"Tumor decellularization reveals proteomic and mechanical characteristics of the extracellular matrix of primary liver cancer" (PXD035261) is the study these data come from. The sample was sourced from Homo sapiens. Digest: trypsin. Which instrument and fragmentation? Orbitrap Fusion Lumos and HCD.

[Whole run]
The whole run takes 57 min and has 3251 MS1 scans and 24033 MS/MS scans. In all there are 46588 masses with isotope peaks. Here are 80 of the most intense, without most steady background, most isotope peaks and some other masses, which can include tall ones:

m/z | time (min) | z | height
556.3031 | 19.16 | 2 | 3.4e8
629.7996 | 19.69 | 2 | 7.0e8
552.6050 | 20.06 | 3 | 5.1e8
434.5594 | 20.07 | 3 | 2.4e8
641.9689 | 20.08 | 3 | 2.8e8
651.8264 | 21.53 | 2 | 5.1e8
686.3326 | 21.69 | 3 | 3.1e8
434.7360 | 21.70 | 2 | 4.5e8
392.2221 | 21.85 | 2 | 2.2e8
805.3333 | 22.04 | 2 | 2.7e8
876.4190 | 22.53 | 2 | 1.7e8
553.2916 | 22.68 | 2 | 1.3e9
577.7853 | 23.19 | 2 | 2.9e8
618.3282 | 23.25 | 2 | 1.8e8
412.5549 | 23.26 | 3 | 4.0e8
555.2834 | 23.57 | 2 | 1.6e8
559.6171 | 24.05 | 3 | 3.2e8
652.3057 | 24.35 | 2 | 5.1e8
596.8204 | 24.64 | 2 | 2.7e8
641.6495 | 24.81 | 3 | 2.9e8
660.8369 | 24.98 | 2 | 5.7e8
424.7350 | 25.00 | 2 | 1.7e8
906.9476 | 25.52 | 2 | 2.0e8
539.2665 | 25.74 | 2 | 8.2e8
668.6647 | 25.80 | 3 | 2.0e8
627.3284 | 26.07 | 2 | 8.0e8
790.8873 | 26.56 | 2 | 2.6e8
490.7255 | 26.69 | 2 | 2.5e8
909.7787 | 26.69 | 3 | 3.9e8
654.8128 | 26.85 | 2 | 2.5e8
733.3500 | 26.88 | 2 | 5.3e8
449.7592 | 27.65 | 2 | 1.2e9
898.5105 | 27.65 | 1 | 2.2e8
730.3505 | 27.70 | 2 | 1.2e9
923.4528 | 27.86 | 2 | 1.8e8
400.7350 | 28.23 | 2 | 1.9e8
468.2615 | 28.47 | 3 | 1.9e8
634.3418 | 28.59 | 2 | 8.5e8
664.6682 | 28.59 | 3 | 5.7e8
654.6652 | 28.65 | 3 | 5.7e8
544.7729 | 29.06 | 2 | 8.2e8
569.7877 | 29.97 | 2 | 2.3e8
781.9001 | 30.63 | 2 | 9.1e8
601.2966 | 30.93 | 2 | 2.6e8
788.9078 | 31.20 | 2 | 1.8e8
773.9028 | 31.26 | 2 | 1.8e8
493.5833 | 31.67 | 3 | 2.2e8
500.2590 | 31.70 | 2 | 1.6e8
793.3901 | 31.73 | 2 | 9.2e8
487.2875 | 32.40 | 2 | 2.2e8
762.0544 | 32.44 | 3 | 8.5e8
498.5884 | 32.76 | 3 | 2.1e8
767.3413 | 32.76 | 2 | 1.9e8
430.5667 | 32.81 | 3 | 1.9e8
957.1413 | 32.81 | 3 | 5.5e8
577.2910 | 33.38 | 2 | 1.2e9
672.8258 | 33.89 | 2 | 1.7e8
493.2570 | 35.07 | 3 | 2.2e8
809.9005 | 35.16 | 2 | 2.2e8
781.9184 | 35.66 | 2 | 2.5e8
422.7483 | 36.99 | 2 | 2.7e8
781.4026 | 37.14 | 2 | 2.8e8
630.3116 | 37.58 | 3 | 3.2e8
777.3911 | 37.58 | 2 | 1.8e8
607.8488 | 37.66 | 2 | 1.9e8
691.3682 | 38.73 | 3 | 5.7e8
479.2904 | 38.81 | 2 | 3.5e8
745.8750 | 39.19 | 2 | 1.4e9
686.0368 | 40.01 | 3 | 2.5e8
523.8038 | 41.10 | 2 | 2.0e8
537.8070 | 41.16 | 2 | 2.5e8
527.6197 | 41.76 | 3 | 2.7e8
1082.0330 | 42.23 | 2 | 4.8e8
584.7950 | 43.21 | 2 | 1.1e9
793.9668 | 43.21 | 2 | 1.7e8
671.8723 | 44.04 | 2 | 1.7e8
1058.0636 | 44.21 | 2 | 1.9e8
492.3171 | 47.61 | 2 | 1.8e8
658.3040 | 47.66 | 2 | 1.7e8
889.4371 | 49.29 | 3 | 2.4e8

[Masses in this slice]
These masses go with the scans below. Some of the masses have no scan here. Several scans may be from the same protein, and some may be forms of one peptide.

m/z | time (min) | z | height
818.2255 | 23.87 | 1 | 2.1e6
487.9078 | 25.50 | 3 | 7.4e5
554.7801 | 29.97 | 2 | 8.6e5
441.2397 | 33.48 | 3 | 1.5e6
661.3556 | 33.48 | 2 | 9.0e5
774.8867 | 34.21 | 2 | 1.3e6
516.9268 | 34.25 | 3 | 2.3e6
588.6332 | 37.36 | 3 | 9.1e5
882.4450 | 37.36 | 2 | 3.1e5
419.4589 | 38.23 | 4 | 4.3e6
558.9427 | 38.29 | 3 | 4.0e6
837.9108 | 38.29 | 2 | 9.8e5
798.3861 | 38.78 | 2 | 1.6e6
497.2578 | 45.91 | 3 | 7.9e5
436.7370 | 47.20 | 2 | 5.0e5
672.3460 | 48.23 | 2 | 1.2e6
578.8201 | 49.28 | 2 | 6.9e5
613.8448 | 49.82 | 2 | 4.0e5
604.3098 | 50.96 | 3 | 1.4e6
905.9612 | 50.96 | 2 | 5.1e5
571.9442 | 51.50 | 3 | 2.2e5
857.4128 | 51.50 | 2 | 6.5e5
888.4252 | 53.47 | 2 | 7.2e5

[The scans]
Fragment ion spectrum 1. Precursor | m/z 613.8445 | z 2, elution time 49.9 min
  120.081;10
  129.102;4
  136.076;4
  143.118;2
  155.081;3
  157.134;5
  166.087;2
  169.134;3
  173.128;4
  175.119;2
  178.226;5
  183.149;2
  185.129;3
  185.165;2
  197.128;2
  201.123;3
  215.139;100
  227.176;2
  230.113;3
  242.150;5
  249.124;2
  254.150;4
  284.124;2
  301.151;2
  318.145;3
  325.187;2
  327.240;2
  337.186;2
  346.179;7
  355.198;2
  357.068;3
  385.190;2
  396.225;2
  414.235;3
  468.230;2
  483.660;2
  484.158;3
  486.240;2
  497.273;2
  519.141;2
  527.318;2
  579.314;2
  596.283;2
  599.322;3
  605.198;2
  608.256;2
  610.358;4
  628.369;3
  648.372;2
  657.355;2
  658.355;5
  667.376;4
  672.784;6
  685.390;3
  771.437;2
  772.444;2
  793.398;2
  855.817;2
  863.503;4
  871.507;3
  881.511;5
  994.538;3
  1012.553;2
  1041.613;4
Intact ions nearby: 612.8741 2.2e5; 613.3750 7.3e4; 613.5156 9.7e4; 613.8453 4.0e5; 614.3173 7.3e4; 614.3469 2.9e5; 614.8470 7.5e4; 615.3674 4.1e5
Likeliest peptide: LATQLTGPVMPV (near certain)
Peak assignments: y(2) (215.139) | y(3) (346.179) | y(6) (599.322) | b(2) (185.129) | b(4) (414.235) | b(5) (527.318) | b(6) (628.369) | b(7) (685.390) | b(9) (881.511) | b(10) (1012.553) | y(2)-H2O (197.128) | b(4)-H2O (396.225) | b(6)-H2O (610.358) | b(7)-H2O (667.376) | b(9)-H2O (863.503) | b(10)-H2O (994.538) | a(2) (157.134) | int. GP (155.081) | int. TQ (230.113) | int. QL (242.150) | int. GPV (254.150) | int. ATQ (301.151) | int. TGPV (355.198) | int. GPVM (385.190)

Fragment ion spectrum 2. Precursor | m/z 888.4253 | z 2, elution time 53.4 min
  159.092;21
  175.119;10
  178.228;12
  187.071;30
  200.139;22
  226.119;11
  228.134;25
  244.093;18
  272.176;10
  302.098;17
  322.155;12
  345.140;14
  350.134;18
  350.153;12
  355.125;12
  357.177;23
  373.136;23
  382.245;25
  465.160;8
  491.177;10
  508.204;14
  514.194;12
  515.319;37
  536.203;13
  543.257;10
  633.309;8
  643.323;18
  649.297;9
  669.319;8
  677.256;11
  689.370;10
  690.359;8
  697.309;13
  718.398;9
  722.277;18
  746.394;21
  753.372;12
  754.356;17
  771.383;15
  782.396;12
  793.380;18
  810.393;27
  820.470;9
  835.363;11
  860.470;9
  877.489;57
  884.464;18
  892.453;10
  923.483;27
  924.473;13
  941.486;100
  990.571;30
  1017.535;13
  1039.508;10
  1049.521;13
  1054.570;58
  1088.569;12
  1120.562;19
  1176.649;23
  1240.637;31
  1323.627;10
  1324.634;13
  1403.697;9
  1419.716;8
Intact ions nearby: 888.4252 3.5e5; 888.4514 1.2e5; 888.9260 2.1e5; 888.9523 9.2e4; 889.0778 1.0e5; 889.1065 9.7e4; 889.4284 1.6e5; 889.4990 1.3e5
Likeliest peptide: ADGEYWLGLQNM(ox)HLL (near certain)
Peak assignments: y(3) (382.245) | y(5) (643.323) | y(6) (771.383) | y(7) (884.464) | y(8) (941.486) | y(9) (1054.570) | b(2) (187.071) | b(3) (244.093) | b(4) (373.136) | b(5) (536.203) | b(6) (722.277) | b(7) (835.363) | y(6)-NH3 (754.356) | y(7)-CH4SO (820.470) | y(8)-CH4SO (877.489) | y(9)-CH4SO (990.571) | y(10)-CH4SO (1176.649) | b(4)-H2O (355.125) | a(4) (345.140) | a(5) (508.204) | int. DGE (302.098) | int. GEY (350.134) | int. DGEY (465.160) | imm W (159.092)

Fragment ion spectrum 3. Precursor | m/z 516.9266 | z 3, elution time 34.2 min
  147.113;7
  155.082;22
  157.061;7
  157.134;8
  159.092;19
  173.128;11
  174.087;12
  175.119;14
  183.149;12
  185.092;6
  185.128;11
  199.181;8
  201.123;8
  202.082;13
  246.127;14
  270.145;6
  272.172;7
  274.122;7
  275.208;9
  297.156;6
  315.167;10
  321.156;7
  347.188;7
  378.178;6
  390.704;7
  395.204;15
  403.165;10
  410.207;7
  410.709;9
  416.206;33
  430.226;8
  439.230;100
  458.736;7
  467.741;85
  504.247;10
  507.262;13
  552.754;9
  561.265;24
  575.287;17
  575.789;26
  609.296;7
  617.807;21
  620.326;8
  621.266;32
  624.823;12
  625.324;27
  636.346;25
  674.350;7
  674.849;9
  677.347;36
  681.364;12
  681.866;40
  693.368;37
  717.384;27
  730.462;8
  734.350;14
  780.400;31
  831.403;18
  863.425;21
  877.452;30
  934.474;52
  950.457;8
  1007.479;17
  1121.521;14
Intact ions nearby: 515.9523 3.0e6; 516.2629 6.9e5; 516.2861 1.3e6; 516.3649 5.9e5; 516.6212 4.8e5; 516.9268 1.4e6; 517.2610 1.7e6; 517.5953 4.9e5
Likeliest peptide: NSLLNGSWGSEEKK (near certain)
Peak assignments: y(1) (147.113) | y(2) (275.208) | y(5) (620.326) | y(6) (677.347) | y(7) (863.425) | y(8) (950.457) | y(9) (1007.479) | y(9)++ (504.247) | y(10) (1121.521) | y(10)++ (561.265) | y(11)++ (617.807) | y(12)++ (674.350) | b(2) (202.082) | b(3) (315.167) | y(10)-NH3++ (552.754) | y(11)-NH3++ (609.296) | b(3)-H2O (297.156) | a(2) (174.087) | imm W (159.092) | y(12)++ 13C (674.849)

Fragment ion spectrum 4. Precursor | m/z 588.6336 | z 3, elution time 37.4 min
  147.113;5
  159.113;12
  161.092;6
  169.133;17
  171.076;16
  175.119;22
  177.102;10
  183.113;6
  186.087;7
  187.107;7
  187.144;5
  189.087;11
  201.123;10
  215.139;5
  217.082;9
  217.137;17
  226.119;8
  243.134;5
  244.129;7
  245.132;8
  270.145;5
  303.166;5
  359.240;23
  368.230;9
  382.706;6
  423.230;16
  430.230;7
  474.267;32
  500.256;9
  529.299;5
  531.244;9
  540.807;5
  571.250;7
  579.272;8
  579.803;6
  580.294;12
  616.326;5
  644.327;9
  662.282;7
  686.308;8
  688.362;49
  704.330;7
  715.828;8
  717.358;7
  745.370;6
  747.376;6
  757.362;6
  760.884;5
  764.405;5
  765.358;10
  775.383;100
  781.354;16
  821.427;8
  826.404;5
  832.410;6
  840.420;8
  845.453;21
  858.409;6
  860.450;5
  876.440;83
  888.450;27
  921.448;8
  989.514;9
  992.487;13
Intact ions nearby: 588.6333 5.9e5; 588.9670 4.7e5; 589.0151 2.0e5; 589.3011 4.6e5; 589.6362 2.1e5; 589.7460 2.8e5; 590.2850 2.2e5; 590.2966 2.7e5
Likeliest peptide: IMDKSEAITSVDDAIR (near certain)
Peak assignments: y(1) (175.119) | y(3) (359.240) | y(4) (474.267) | y(6) (688.362) | y(8) (876.440) | b(2) (245.132) | b(6) (704.330) | b(8) (888.450) | b(7)-H2O (757.362) | a(2) (217.137) | a(8) (860.450) | int. SV-CO (159.113) | int. TS-CO (161.092) | int. TS-H2O (171.076) | int. SV (187.107) | int. IT-CO (187.144) | int. TS (189.087) | int. IT (215.139) | int. SE (217.082) | int. DK (244.129)

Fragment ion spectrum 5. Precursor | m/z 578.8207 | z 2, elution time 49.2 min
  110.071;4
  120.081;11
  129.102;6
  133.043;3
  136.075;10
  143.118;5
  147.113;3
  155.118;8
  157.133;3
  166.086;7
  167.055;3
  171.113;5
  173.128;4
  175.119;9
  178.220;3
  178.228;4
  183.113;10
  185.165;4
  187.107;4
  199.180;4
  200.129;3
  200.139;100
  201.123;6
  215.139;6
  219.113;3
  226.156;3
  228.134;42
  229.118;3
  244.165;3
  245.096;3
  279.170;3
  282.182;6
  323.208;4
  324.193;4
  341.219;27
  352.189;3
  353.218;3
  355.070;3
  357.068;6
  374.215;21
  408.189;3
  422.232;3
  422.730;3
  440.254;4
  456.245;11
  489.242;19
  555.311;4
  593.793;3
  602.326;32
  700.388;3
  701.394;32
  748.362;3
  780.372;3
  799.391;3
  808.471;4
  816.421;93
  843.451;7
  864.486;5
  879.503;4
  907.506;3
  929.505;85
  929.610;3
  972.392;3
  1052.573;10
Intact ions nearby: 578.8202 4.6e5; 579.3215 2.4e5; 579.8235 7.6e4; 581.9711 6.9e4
Likeliest peptide: NLLDVIDQAR (near certain)
Peak assignments: y(1) (175.119) | y(3) (374.215) | y(4) (489.242) | y(5) (602.326) | y(6) (701.394) | y(7) (816.421) | y(8) (929.505) | b(2) (228.134) | b(3) (341.219) | b(4) (456.245) | b(5) (555.311) | y(7)-NH3 (799.391) | b(3)-H2O (323.208) | b(3)-NH3 (324.193) | a(2) (200.139) | int. LD-CO (201.123) | int. LD (229.118)

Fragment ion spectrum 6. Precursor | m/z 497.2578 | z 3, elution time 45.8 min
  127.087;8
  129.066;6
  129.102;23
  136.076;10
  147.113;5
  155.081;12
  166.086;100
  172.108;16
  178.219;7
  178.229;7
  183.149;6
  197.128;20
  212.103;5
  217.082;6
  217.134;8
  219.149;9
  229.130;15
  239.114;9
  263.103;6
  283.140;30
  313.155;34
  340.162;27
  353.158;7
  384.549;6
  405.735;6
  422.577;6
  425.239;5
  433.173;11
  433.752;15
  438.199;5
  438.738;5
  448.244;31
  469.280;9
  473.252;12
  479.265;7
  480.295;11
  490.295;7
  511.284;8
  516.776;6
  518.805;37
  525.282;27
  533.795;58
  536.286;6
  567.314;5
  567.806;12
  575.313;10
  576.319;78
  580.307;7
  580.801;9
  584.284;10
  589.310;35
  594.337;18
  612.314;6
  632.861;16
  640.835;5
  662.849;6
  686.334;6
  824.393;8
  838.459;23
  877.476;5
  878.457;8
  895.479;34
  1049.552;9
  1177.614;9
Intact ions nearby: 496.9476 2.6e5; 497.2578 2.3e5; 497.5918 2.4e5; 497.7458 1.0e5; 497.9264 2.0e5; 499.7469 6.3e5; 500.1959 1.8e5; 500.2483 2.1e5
Likeliest peptide: KITHNPFGPGQFF (near certain)
Peak assignments: y(1) (166.086) | y(2) (313.155) | b(4) (480.295) | b(5) (594.337) | b(7) (838.459) | b(8) (895.479) | b(8)++ (448.244) | b(10) (1049.552) | b(10)++ (525.282) | b(11) (1177.614) | b(11)++ (589.310) | b(12)++ (662.849) | b(8)-H2O (877.476) | b(8)-NH3 (878.457) | b(11)-H2O++ (580.307) | b(11)-NH3++ (580.801) | int. GP-CO (127.087) | int. GP (155.081) | int. NP (212.103) | int. TH (239.114) | int. PGQ (283.140) | int. GPGQ (340.162) | int. THN (353.158) | int. PFGPGQ (584.284)

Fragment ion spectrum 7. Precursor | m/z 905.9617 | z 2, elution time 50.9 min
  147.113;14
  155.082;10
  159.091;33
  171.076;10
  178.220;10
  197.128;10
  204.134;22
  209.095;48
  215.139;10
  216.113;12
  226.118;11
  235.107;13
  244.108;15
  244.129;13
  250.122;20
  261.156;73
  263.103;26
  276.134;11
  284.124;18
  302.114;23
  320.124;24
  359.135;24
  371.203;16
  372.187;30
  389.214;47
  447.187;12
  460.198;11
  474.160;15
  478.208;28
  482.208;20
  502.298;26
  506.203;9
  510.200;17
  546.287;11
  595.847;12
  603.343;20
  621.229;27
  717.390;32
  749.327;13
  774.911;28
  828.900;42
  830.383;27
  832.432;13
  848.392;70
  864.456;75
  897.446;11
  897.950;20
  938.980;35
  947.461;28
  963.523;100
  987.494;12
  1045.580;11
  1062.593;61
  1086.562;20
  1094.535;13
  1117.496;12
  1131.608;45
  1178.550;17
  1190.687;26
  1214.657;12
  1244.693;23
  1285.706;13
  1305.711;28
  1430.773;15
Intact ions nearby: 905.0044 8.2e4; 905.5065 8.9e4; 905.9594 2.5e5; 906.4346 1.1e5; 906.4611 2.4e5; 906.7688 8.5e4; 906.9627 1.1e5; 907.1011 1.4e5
Likeliest peptide: FDGWDKVVFNTLQGGK (near certain)
Peak assignments: y(1) (147.113) | y(2) (204.134) | y(3) (261.156) | y(4) (389.214) | y(5) (502.298) | y(6) (603.343) | y(7) (717.390) | y(8) (864.456) | y(9) (963.523) | y(10) (1062.593) | y(11) (1190.687) | y(11)++ (595.847) | y(12) (1305.711) | y(14)++ (774.911) | y(15)++ (832.432) | b(2) (263.103) | b(3) (320.124) | b(4) (506.203) | b(5) (621.229) | b(6) (749.327) | b(7) (848.392) | b(8) (947.461) | b(9) (1094.535) | y(3)-NH3 (244.129) | y(4)-H2O (371.203) | y(4)-NH3 (372.187) | b(3)-H2O (302.114) | b(7)-H2O (830.383) | a(2) (235.107) | a(4) (478.208) | p-NH3++ (897.446) | int. TL-H2O (197.128) | int. TL (215.139) | int. GW-CO (216.113) | int. GW (244.108) | int. DGW (359.135) | int. DGWD (474.160) | imm W (159.091) | p-NH3++ 13C (897.950)

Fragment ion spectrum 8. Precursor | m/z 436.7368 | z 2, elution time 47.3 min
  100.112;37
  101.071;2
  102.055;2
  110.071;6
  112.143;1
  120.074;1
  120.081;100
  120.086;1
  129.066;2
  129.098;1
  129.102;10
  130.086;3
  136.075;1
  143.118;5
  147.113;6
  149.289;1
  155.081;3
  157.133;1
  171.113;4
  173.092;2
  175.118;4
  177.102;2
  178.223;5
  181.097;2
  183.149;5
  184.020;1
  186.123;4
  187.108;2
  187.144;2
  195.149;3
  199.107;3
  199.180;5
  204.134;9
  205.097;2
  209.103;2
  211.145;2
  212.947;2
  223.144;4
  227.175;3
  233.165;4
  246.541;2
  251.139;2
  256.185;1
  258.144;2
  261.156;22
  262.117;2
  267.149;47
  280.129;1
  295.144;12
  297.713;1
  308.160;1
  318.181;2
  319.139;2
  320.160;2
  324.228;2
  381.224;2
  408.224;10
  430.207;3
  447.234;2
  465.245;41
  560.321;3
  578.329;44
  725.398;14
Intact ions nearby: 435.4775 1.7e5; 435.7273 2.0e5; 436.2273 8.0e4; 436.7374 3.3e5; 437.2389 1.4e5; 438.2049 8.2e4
Likeliest peptide: FFIGFGGK (near certain)
Peak assignments: y(1) (147.113) | y(2) (204.134) | y(3) (261.156) | y(6) (578.329) | y(7) (725.398) | b(2) (295.144) | b(3) (408.224) | b(4) (465.245) | y(1)-H2O (129.102) | y(1)-NH3 (130.086) | y(2)-H2O (186.123) | y(2)-NH3 (187.108) | b(4)-H2O (447.234) | a(2) (267.149) | int. IG-CO (143.118) | int. IG (171.113) | int. GF-CO (177.102) | int. GF (205.097) | int. GFG (262.117) | int. FIG (318.181) | int. GFGG (319.139) | imm F (120.081)

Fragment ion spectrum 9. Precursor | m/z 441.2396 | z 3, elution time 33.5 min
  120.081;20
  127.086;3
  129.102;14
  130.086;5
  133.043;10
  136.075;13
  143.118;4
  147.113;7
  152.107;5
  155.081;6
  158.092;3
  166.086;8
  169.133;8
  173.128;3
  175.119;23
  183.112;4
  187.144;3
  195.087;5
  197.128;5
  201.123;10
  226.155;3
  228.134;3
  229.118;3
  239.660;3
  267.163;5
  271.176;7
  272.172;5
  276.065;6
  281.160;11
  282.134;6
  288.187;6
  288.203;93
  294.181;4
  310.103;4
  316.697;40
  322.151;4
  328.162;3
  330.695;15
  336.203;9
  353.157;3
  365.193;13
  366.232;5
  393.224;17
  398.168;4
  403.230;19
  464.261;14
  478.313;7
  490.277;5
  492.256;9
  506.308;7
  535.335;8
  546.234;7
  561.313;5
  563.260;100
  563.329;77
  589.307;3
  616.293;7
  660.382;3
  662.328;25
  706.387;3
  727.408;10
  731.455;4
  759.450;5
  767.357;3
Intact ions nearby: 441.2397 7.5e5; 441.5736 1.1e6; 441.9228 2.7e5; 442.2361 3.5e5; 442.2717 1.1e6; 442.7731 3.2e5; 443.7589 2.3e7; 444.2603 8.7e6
Likeliest peptide: VVHGIGPVC(cam)DLR (near certain)
Peak assignments: y(1) (175.119) | y(2) (288.203) | y(3) (403.230) | y(4) (563.260) | y(4)++ (282.134) | y(5) (662.328) | b(3) (336.203) | b(4) (393.224) | b(5) (506.308) | b(6) (563.329) | b(7) (660.382) | b(7)++ (330.695) | b(8) (759.450) | y(1)-NH3 (158.092) | y(2)-NH3 (271.176) | y(4)-NH3 (546.234) | a(5) (478.313) | a(6) (535.335) | a(8) (731.455) | int. GP-CO (127.086) | int. GP (155.081) | int. PV-CO (169.133) | int. HG (195.087) | int. PV (197.128) | int. DL-CO (201.123) | int. GIG (228.134) | int. DL (229.118) | int. C(cam)D (276.065) | int. HGIG (365.193) | imm C(cam) (133.043)

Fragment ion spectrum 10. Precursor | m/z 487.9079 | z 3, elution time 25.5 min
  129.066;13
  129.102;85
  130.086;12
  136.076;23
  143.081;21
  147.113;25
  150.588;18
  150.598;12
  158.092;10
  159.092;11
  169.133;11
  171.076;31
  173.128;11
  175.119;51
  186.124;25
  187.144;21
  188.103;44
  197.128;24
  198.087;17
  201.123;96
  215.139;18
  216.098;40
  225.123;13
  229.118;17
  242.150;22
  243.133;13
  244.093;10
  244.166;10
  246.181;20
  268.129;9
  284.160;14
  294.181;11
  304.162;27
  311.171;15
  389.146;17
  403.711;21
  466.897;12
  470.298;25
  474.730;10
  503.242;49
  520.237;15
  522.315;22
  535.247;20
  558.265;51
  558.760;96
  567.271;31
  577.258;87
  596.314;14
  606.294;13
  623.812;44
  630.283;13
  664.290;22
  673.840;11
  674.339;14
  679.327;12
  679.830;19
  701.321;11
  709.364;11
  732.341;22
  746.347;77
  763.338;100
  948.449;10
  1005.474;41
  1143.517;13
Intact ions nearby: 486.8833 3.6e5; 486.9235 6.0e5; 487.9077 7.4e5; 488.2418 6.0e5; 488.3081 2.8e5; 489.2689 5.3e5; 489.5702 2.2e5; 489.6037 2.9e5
Likeliest peptide: NTLQGGKWGSEER (near certain)
Peak assignments: y(1) (175.119) | y(2) (304.162) | y(4) (520.237) | y(5) (577.258) | y(6) (763.338) | y(8) (948.449) | y(8)++ (474.730) | y(9) (1005.474) | y(9)++ (503.242) | y(10)++ (567.271) | y(11)++ (623.812) | y(12)++ (674.339) | b(2) (216.098) | y(1)-NH3 (158.092) | y(10)-H2O++ (558.265) | y(10)-NH3++ (558.760) | b(2)-H2O (198.087) | b(3)-H2O (311.171) | a(2) (188.103) | int. GK (186.124) | int. TL-CO (187.144) | int. TL-H2O (197.128) | int. TL (215.139) | int. LQ (242.150) | imm W (159.092)

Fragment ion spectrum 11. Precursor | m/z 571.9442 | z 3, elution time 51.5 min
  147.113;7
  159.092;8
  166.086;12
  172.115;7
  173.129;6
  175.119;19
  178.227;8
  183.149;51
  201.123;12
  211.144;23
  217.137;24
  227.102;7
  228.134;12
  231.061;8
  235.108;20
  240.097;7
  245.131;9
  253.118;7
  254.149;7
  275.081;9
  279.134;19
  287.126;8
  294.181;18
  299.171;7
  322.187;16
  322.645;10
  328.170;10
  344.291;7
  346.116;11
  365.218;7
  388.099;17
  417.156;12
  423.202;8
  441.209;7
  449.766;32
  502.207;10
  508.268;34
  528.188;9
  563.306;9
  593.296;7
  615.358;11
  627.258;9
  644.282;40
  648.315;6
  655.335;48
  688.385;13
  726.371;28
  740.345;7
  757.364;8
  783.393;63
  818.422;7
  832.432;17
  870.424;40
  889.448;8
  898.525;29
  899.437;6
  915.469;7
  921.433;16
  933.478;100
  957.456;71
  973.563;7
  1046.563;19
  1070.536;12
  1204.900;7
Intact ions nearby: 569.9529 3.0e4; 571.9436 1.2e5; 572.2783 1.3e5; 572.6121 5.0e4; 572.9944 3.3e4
Likeliest peptide: VQNC(cam)AALSSGAFWFR (near certain)
Peak assignments: y(1) (175.119) | y(2) (322.187) | y(3) (508.268) | y(4) (655.335) | y(4)++ (328.170) | y(5) (726.371) | y(6) (783.393) | y(7) (870.424) | y(8) (957.456) | y(9) (1070.536) | b(2) (228.134) | b(4) (502.207) | b(6) (644.282) | b(7) (757.364) | b(6)-NH3 (627.258) | b(7)-NH3 (740.345) | int. NC(cam)A (346.116) | int. NC(cam)AA (417.156) | imm W (159.092)

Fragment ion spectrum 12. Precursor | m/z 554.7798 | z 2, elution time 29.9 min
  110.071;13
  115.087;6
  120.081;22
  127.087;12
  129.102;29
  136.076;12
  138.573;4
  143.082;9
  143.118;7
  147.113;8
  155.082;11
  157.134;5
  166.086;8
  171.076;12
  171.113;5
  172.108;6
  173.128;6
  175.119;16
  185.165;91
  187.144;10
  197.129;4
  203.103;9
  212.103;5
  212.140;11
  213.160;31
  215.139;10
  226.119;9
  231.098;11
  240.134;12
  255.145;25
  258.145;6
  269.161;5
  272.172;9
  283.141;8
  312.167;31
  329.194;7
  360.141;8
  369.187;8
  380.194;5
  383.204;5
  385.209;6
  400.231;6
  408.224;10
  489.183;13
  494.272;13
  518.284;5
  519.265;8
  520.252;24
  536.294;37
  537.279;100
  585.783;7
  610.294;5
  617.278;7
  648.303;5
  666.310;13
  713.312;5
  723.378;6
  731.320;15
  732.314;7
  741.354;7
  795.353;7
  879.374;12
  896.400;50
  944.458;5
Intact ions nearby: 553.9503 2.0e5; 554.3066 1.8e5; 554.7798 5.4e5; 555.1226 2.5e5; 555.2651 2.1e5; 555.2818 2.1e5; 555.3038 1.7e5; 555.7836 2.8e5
Likeliest peptide: VITEEEKNF (near certain)
Peak assignments: y(1) (166.086) | y(3) (408.224) | y(5) (666.310) | y(6) (795.353) | y(7) (896.400) | b(2) (213.160) | y(5)-H2O (648.303) | y(7)-NH3 (879.374) | a(2) (185.165) | int. TEE (360.141) | int. TEEE (489.183) | imm F (120.081)

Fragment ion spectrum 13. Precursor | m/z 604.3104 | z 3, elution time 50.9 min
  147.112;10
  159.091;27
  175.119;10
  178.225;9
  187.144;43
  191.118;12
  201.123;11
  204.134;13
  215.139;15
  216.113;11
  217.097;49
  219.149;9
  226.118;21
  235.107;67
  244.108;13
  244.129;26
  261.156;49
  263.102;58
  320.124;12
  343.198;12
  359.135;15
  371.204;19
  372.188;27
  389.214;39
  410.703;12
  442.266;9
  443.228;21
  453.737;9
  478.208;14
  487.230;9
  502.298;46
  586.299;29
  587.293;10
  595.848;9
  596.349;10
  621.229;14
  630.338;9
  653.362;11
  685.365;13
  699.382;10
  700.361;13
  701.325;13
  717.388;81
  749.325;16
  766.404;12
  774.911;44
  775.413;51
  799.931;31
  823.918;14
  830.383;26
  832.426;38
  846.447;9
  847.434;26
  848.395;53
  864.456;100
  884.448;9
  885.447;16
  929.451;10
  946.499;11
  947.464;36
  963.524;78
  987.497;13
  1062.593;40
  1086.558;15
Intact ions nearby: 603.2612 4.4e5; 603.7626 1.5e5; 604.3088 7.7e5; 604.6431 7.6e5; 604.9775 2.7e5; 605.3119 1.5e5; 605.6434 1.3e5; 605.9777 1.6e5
The same neutral mass as scan 7, at another charge and at about the same time. Recurring here: scan 7's y(5), y(7), y(8), y(9), y(10), y(11)++, y(14)++ and y(15)++.
Likeliest peptide: FDGWDKVVFNTLQGGK (near certain)
Peak assignments: y(1) (147.112) | y(2) (204.134) | y(3) (261.156) | y(4) (389.214) | y(5) (502.298) | y(7) (717.388) | y(8) (864.456) | y(9) (963.524) | y(10) (1062.593) | y(11)++ (595.848) | y(12)++ (653.362) | y(14)++ (774.911) | y(15)++ (832.426) | b(2) (263.102) | b(3) (320.124) | b(5) (621.229) | b(6) (749.325) | b(7) (848.395) | b(8) (947.464) | y(3)-NH3 (244.129) | y(4)-H2O (371.204) | y(4)-NH3 (372.188) | y(7)-H2O (699.382) | y(7)-NH3 (700.361) | y(8)-H2O (846.447) | y(8)-NH3 (847.434) | y(9)-NH3 (946.499) | y(14)-NH3++ (766.404) | b(7)-H2O (830.383) | b(8)-H2O (929.451) | a(2) (235.107) | int. TL-CO (187.144) | int. TL (215.139) | int. GW-CO (216.113) | int. GW (244.108) | int. DKV (343.198) | int. DGW (359.135) | int. DKVV (442.266) | int. GWDK (487.230) | imm W (159.091) | y(11)++ 13C (596.349) | y(14)++ 13C (775.413)

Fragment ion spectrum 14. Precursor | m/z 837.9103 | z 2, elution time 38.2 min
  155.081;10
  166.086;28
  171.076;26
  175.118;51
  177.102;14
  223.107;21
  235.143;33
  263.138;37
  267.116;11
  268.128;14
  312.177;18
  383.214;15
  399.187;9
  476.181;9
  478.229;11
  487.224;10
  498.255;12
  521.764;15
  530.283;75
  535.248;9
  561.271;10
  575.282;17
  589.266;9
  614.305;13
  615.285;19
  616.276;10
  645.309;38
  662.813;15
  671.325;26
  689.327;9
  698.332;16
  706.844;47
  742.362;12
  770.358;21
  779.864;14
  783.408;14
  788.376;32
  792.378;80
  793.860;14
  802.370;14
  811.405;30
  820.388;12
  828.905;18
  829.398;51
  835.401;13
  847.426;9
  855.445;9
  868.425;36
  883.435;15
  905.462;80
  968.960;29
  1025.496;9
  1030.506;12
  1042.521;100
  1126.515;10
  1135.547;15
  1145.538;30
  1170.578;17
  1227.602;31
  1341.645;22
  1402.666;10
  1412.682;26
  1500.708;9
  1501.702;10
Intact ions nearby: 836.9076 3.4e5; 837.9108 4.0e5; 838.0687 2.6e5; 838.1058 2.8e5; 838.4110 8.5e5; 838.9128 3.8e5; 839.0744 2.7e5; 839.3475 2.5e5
Likeliest peptide: VYANGQHLFDFAHR (near certain)
Peak assignments: y(1) (175.118) | y(2) (312.177) | y(3) (383.214) | y(4) (530.283) | y(5) (645.309) | y(6) (792.378) | y(7) (905.462) | y(8) (1042.521) | y(8)++ (521.764) | y(9) (1170.578) | y(10) (1227.602) | y(10)++ (614.305) | y(11) (1341.645) | y(11)++ (671.325) | y(12) (1412.682) | y(12)++ (706.844) | y(13)++ (788.376) | b(2) (263.138) | b(7) (770.358) | b(8) (883.435) | b(9) (1030.506) | b(10) (1145.538) | b(13) (1500.708) | y(8)-NH3 (1025.496) | y(11)-NH3++ (662.813) | y(12)-NH3++ (698.332) | y(13)-NH3++ (779.864) | b(5)-H2O (487.224) | b(6)-H2O (615.285) | b(6)-NH3 (616.276) | a(2) (235.143) | a(7) (742.362) | a(8) (855.445) | p-H2O++ (828.905) | p-NH3++ (829.398) | b(13) 13C (1501.702)

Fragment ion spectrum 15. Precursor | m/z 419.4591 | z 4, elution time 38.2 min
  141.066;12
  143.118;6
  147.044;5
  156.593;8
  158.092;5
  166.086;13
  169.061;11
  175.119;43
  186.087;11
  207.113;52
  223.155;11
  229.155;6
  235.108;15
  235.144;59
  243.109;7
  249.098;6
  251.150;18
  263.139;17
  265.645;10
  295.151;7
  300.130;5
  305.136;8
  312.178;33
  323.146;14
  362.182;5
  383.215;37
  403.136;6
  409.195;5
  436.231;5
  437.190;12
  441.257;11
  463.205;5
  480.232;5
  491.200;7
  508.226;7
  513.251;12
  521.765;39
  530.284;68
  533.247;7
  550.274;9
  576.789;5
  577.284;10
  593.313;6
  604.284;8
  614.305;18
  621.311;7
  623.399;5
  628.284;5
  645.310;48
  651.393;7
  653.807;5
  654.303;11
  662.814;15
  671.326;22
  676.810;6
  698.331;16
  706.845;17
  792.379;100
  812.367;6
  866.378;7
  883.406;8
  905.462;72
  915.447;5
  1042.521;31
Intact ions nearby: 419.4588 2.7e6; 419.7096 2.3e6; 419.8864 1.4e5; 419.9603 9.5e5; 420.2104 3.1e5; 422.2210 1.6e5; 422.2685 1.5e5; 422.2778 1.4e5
The same neutral mass as scan 14, in a different charge state and at about the same time. Shared peaks include scan 14's y(5), y(6), y(7), y(8), y(8)++, y(10)++, y(11)++ and y(12)++.
Likeliest peptide: VYANGQHLFDFAHR (near certain)
Peak assignments: y(1) (175.119) | y(2) (312.178) | y(2)++ (156.593) | y(3) (383.215) | y(4) (530.284) | y(4)++ (265.645) | y(5) (645.310) | y(6) (792.379) | y(7) (905.462) | y(8) (1042.521) | y(8)++ (521.765) | y(10)++ (614.305) | y(11)++ (671.326) | y(12)++ (706.845) | b(2) (263.139) | y(1)-NH3 (158.092) | y(2)-NH3 (295.151) | y(4)-NH3 (513.251) | y(5)-NH3 (628.284) | y(9)-H2O++ (576.789) | y(9)-NH3++ (577.284) | y(11)-NH3++ (662.814) | y(12)-NH3++ (698.331) | a(2) (235.144) | int. AN (186.087) | int. YA-CO (207.113) | int. HL-CO (223.155) | int. YA (235.108) | int. ANG (243.109) | int. HL (251.150) | int. NGQ (300.130) | int. GQH (323.146) | int. GQHL (436.231) | int. NGQH (437.190)

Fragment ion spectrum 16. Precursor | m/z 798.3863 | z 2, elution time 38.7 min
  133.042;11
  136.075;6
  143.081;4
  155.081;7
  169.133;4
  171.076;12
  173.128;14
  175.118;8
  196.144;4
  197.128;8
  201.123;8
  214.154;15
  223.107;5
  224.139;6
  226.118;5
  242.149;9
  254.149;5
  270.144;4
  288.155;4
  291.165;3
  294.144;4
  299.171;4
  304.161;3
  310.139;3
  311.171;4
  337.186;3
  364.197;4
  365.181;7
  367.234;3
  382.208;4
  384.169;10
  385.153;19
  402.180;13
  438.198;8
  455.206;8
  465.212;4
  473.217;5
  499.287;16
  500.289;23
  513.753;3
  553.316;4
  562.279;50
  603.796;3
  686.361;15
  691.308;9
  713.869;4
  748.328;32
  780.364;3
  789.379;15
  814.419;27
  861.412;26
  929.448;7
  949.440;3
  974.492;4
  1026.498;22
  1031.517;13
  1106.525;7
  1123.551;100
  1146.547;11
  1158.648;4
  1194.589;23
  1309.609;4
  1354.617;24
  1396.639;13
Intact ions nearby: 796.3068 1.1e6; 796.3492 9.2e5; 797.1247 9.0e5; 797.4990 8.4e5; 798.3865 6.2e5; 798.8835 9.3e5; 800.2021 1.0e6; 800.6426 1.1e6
Likeliest peptide: QLC(cam)APPDQPWVER (near certain)
Peak assignments: y(1) (175.118) | y(2) (304.161) | y(5) (686.361) | y(6) (814.419) | y(7) (929.448) | y(8) (1026.498) | y(8)++ (513.753) | y(9) (1123.551) | y(9)++ (562.279) | y(10) (1194.589) | y(11) (1354.617) | b(2) (242.149) | b(3) (402.180) | b(4) (473.217) | y(9)-NH3 (1106.525) | b(2)-H2O (224.139) | b(3)-H2O (384.169) | b(3)-NH3 (385.153) | b(4)-H2O (455.206) | a(2) (214.154) | p-H2O++ (789.379) | int. QP (226.118) | int. PPD (310.139) | int. PPDQ (438.198) | imm C(cam) (133.042)

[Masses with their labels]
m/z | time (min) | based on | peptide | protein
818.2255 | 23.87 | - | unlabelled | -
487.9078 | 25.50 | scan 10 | NTLQGGKWGSEER | LGALS4
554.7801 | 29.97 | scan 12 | VITEEEKNF | RPL13
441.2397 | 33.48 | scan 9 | VVHGIGPVC(cam)DLR | SEC23IP
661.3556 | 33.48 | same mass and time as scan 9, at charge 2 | VVHGIGPVC(cam)DLR | SEC23IP
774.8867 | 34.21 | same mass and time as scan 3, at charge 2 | NSLLNGSWGSEEKK | LGALS4
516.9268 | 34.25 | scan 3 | NSLLNGSWGSEEKK | LGALS4
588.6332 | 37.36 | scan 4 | IMDKSEAITSVDDAIR | EPS8L2
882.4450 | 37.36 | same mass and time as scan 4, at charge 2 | IMDKSEAITSVDDAIR | EPS8L2
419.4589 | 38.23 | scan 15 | VYANGQHLFDFAHR | LGALS4
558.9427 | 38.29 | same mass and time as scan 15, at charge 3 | VYANGQHLFDFAHR | LGALS4
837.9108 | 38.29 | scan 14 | VYANGQHLFDFAHR | LGALS4
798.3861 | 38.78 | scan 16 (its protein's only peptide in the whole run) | QLC(cam)APPDQPWVER | CCL19 (rests on one peptide)
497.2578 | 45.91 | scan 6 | KITHNPFGPGQFF | LGALS4
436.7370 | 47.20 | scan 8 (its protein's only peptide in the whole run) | FFIGFGGK | RBKS (rests on one peptide)
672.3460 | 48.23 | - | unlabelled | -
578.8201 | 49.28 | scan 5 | NLLDVIDQAR | PTK2
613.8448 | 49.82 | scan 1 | LATQLTGPVMPV | RPL13
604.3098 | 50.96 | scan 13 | FDGWDKVVFNTLQGGK | LGALS4
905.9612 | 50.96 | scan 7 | FDGWDKVVFNTLQGGK | LGALS4
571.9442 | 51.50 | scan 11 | VQNC(cam)AALSSGAFWFR | MFAP4
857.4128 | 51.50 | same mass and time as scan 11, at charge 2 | VQNC(cam)AALSSGAFWFR | MFAP4
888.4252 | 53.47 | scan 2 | ADGEYWLGLQNM(ox)HLL | MFAP4

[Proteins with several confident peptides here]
- Scans 1 and 12: 2 peptides of Large ribosomal subunit protein eL13 (RPL13, P26373). These scans cover residues 146-157 and 168-176 of its 211 residues.
- Scans 2 and 11: 2 peptides of Microfibril-associated glycoprotein 4 (MFAP4, P55083). These scans cover residues 106-120 and 196-210 of its 255 residues.
- Scans 3, 6, 7, 10, 13, 14 and 15: 5 peptides of Galectin-4 (LGALS4, P56470). These scans cover residues 68-89, 249-274 and 287-300 of its 323 residues.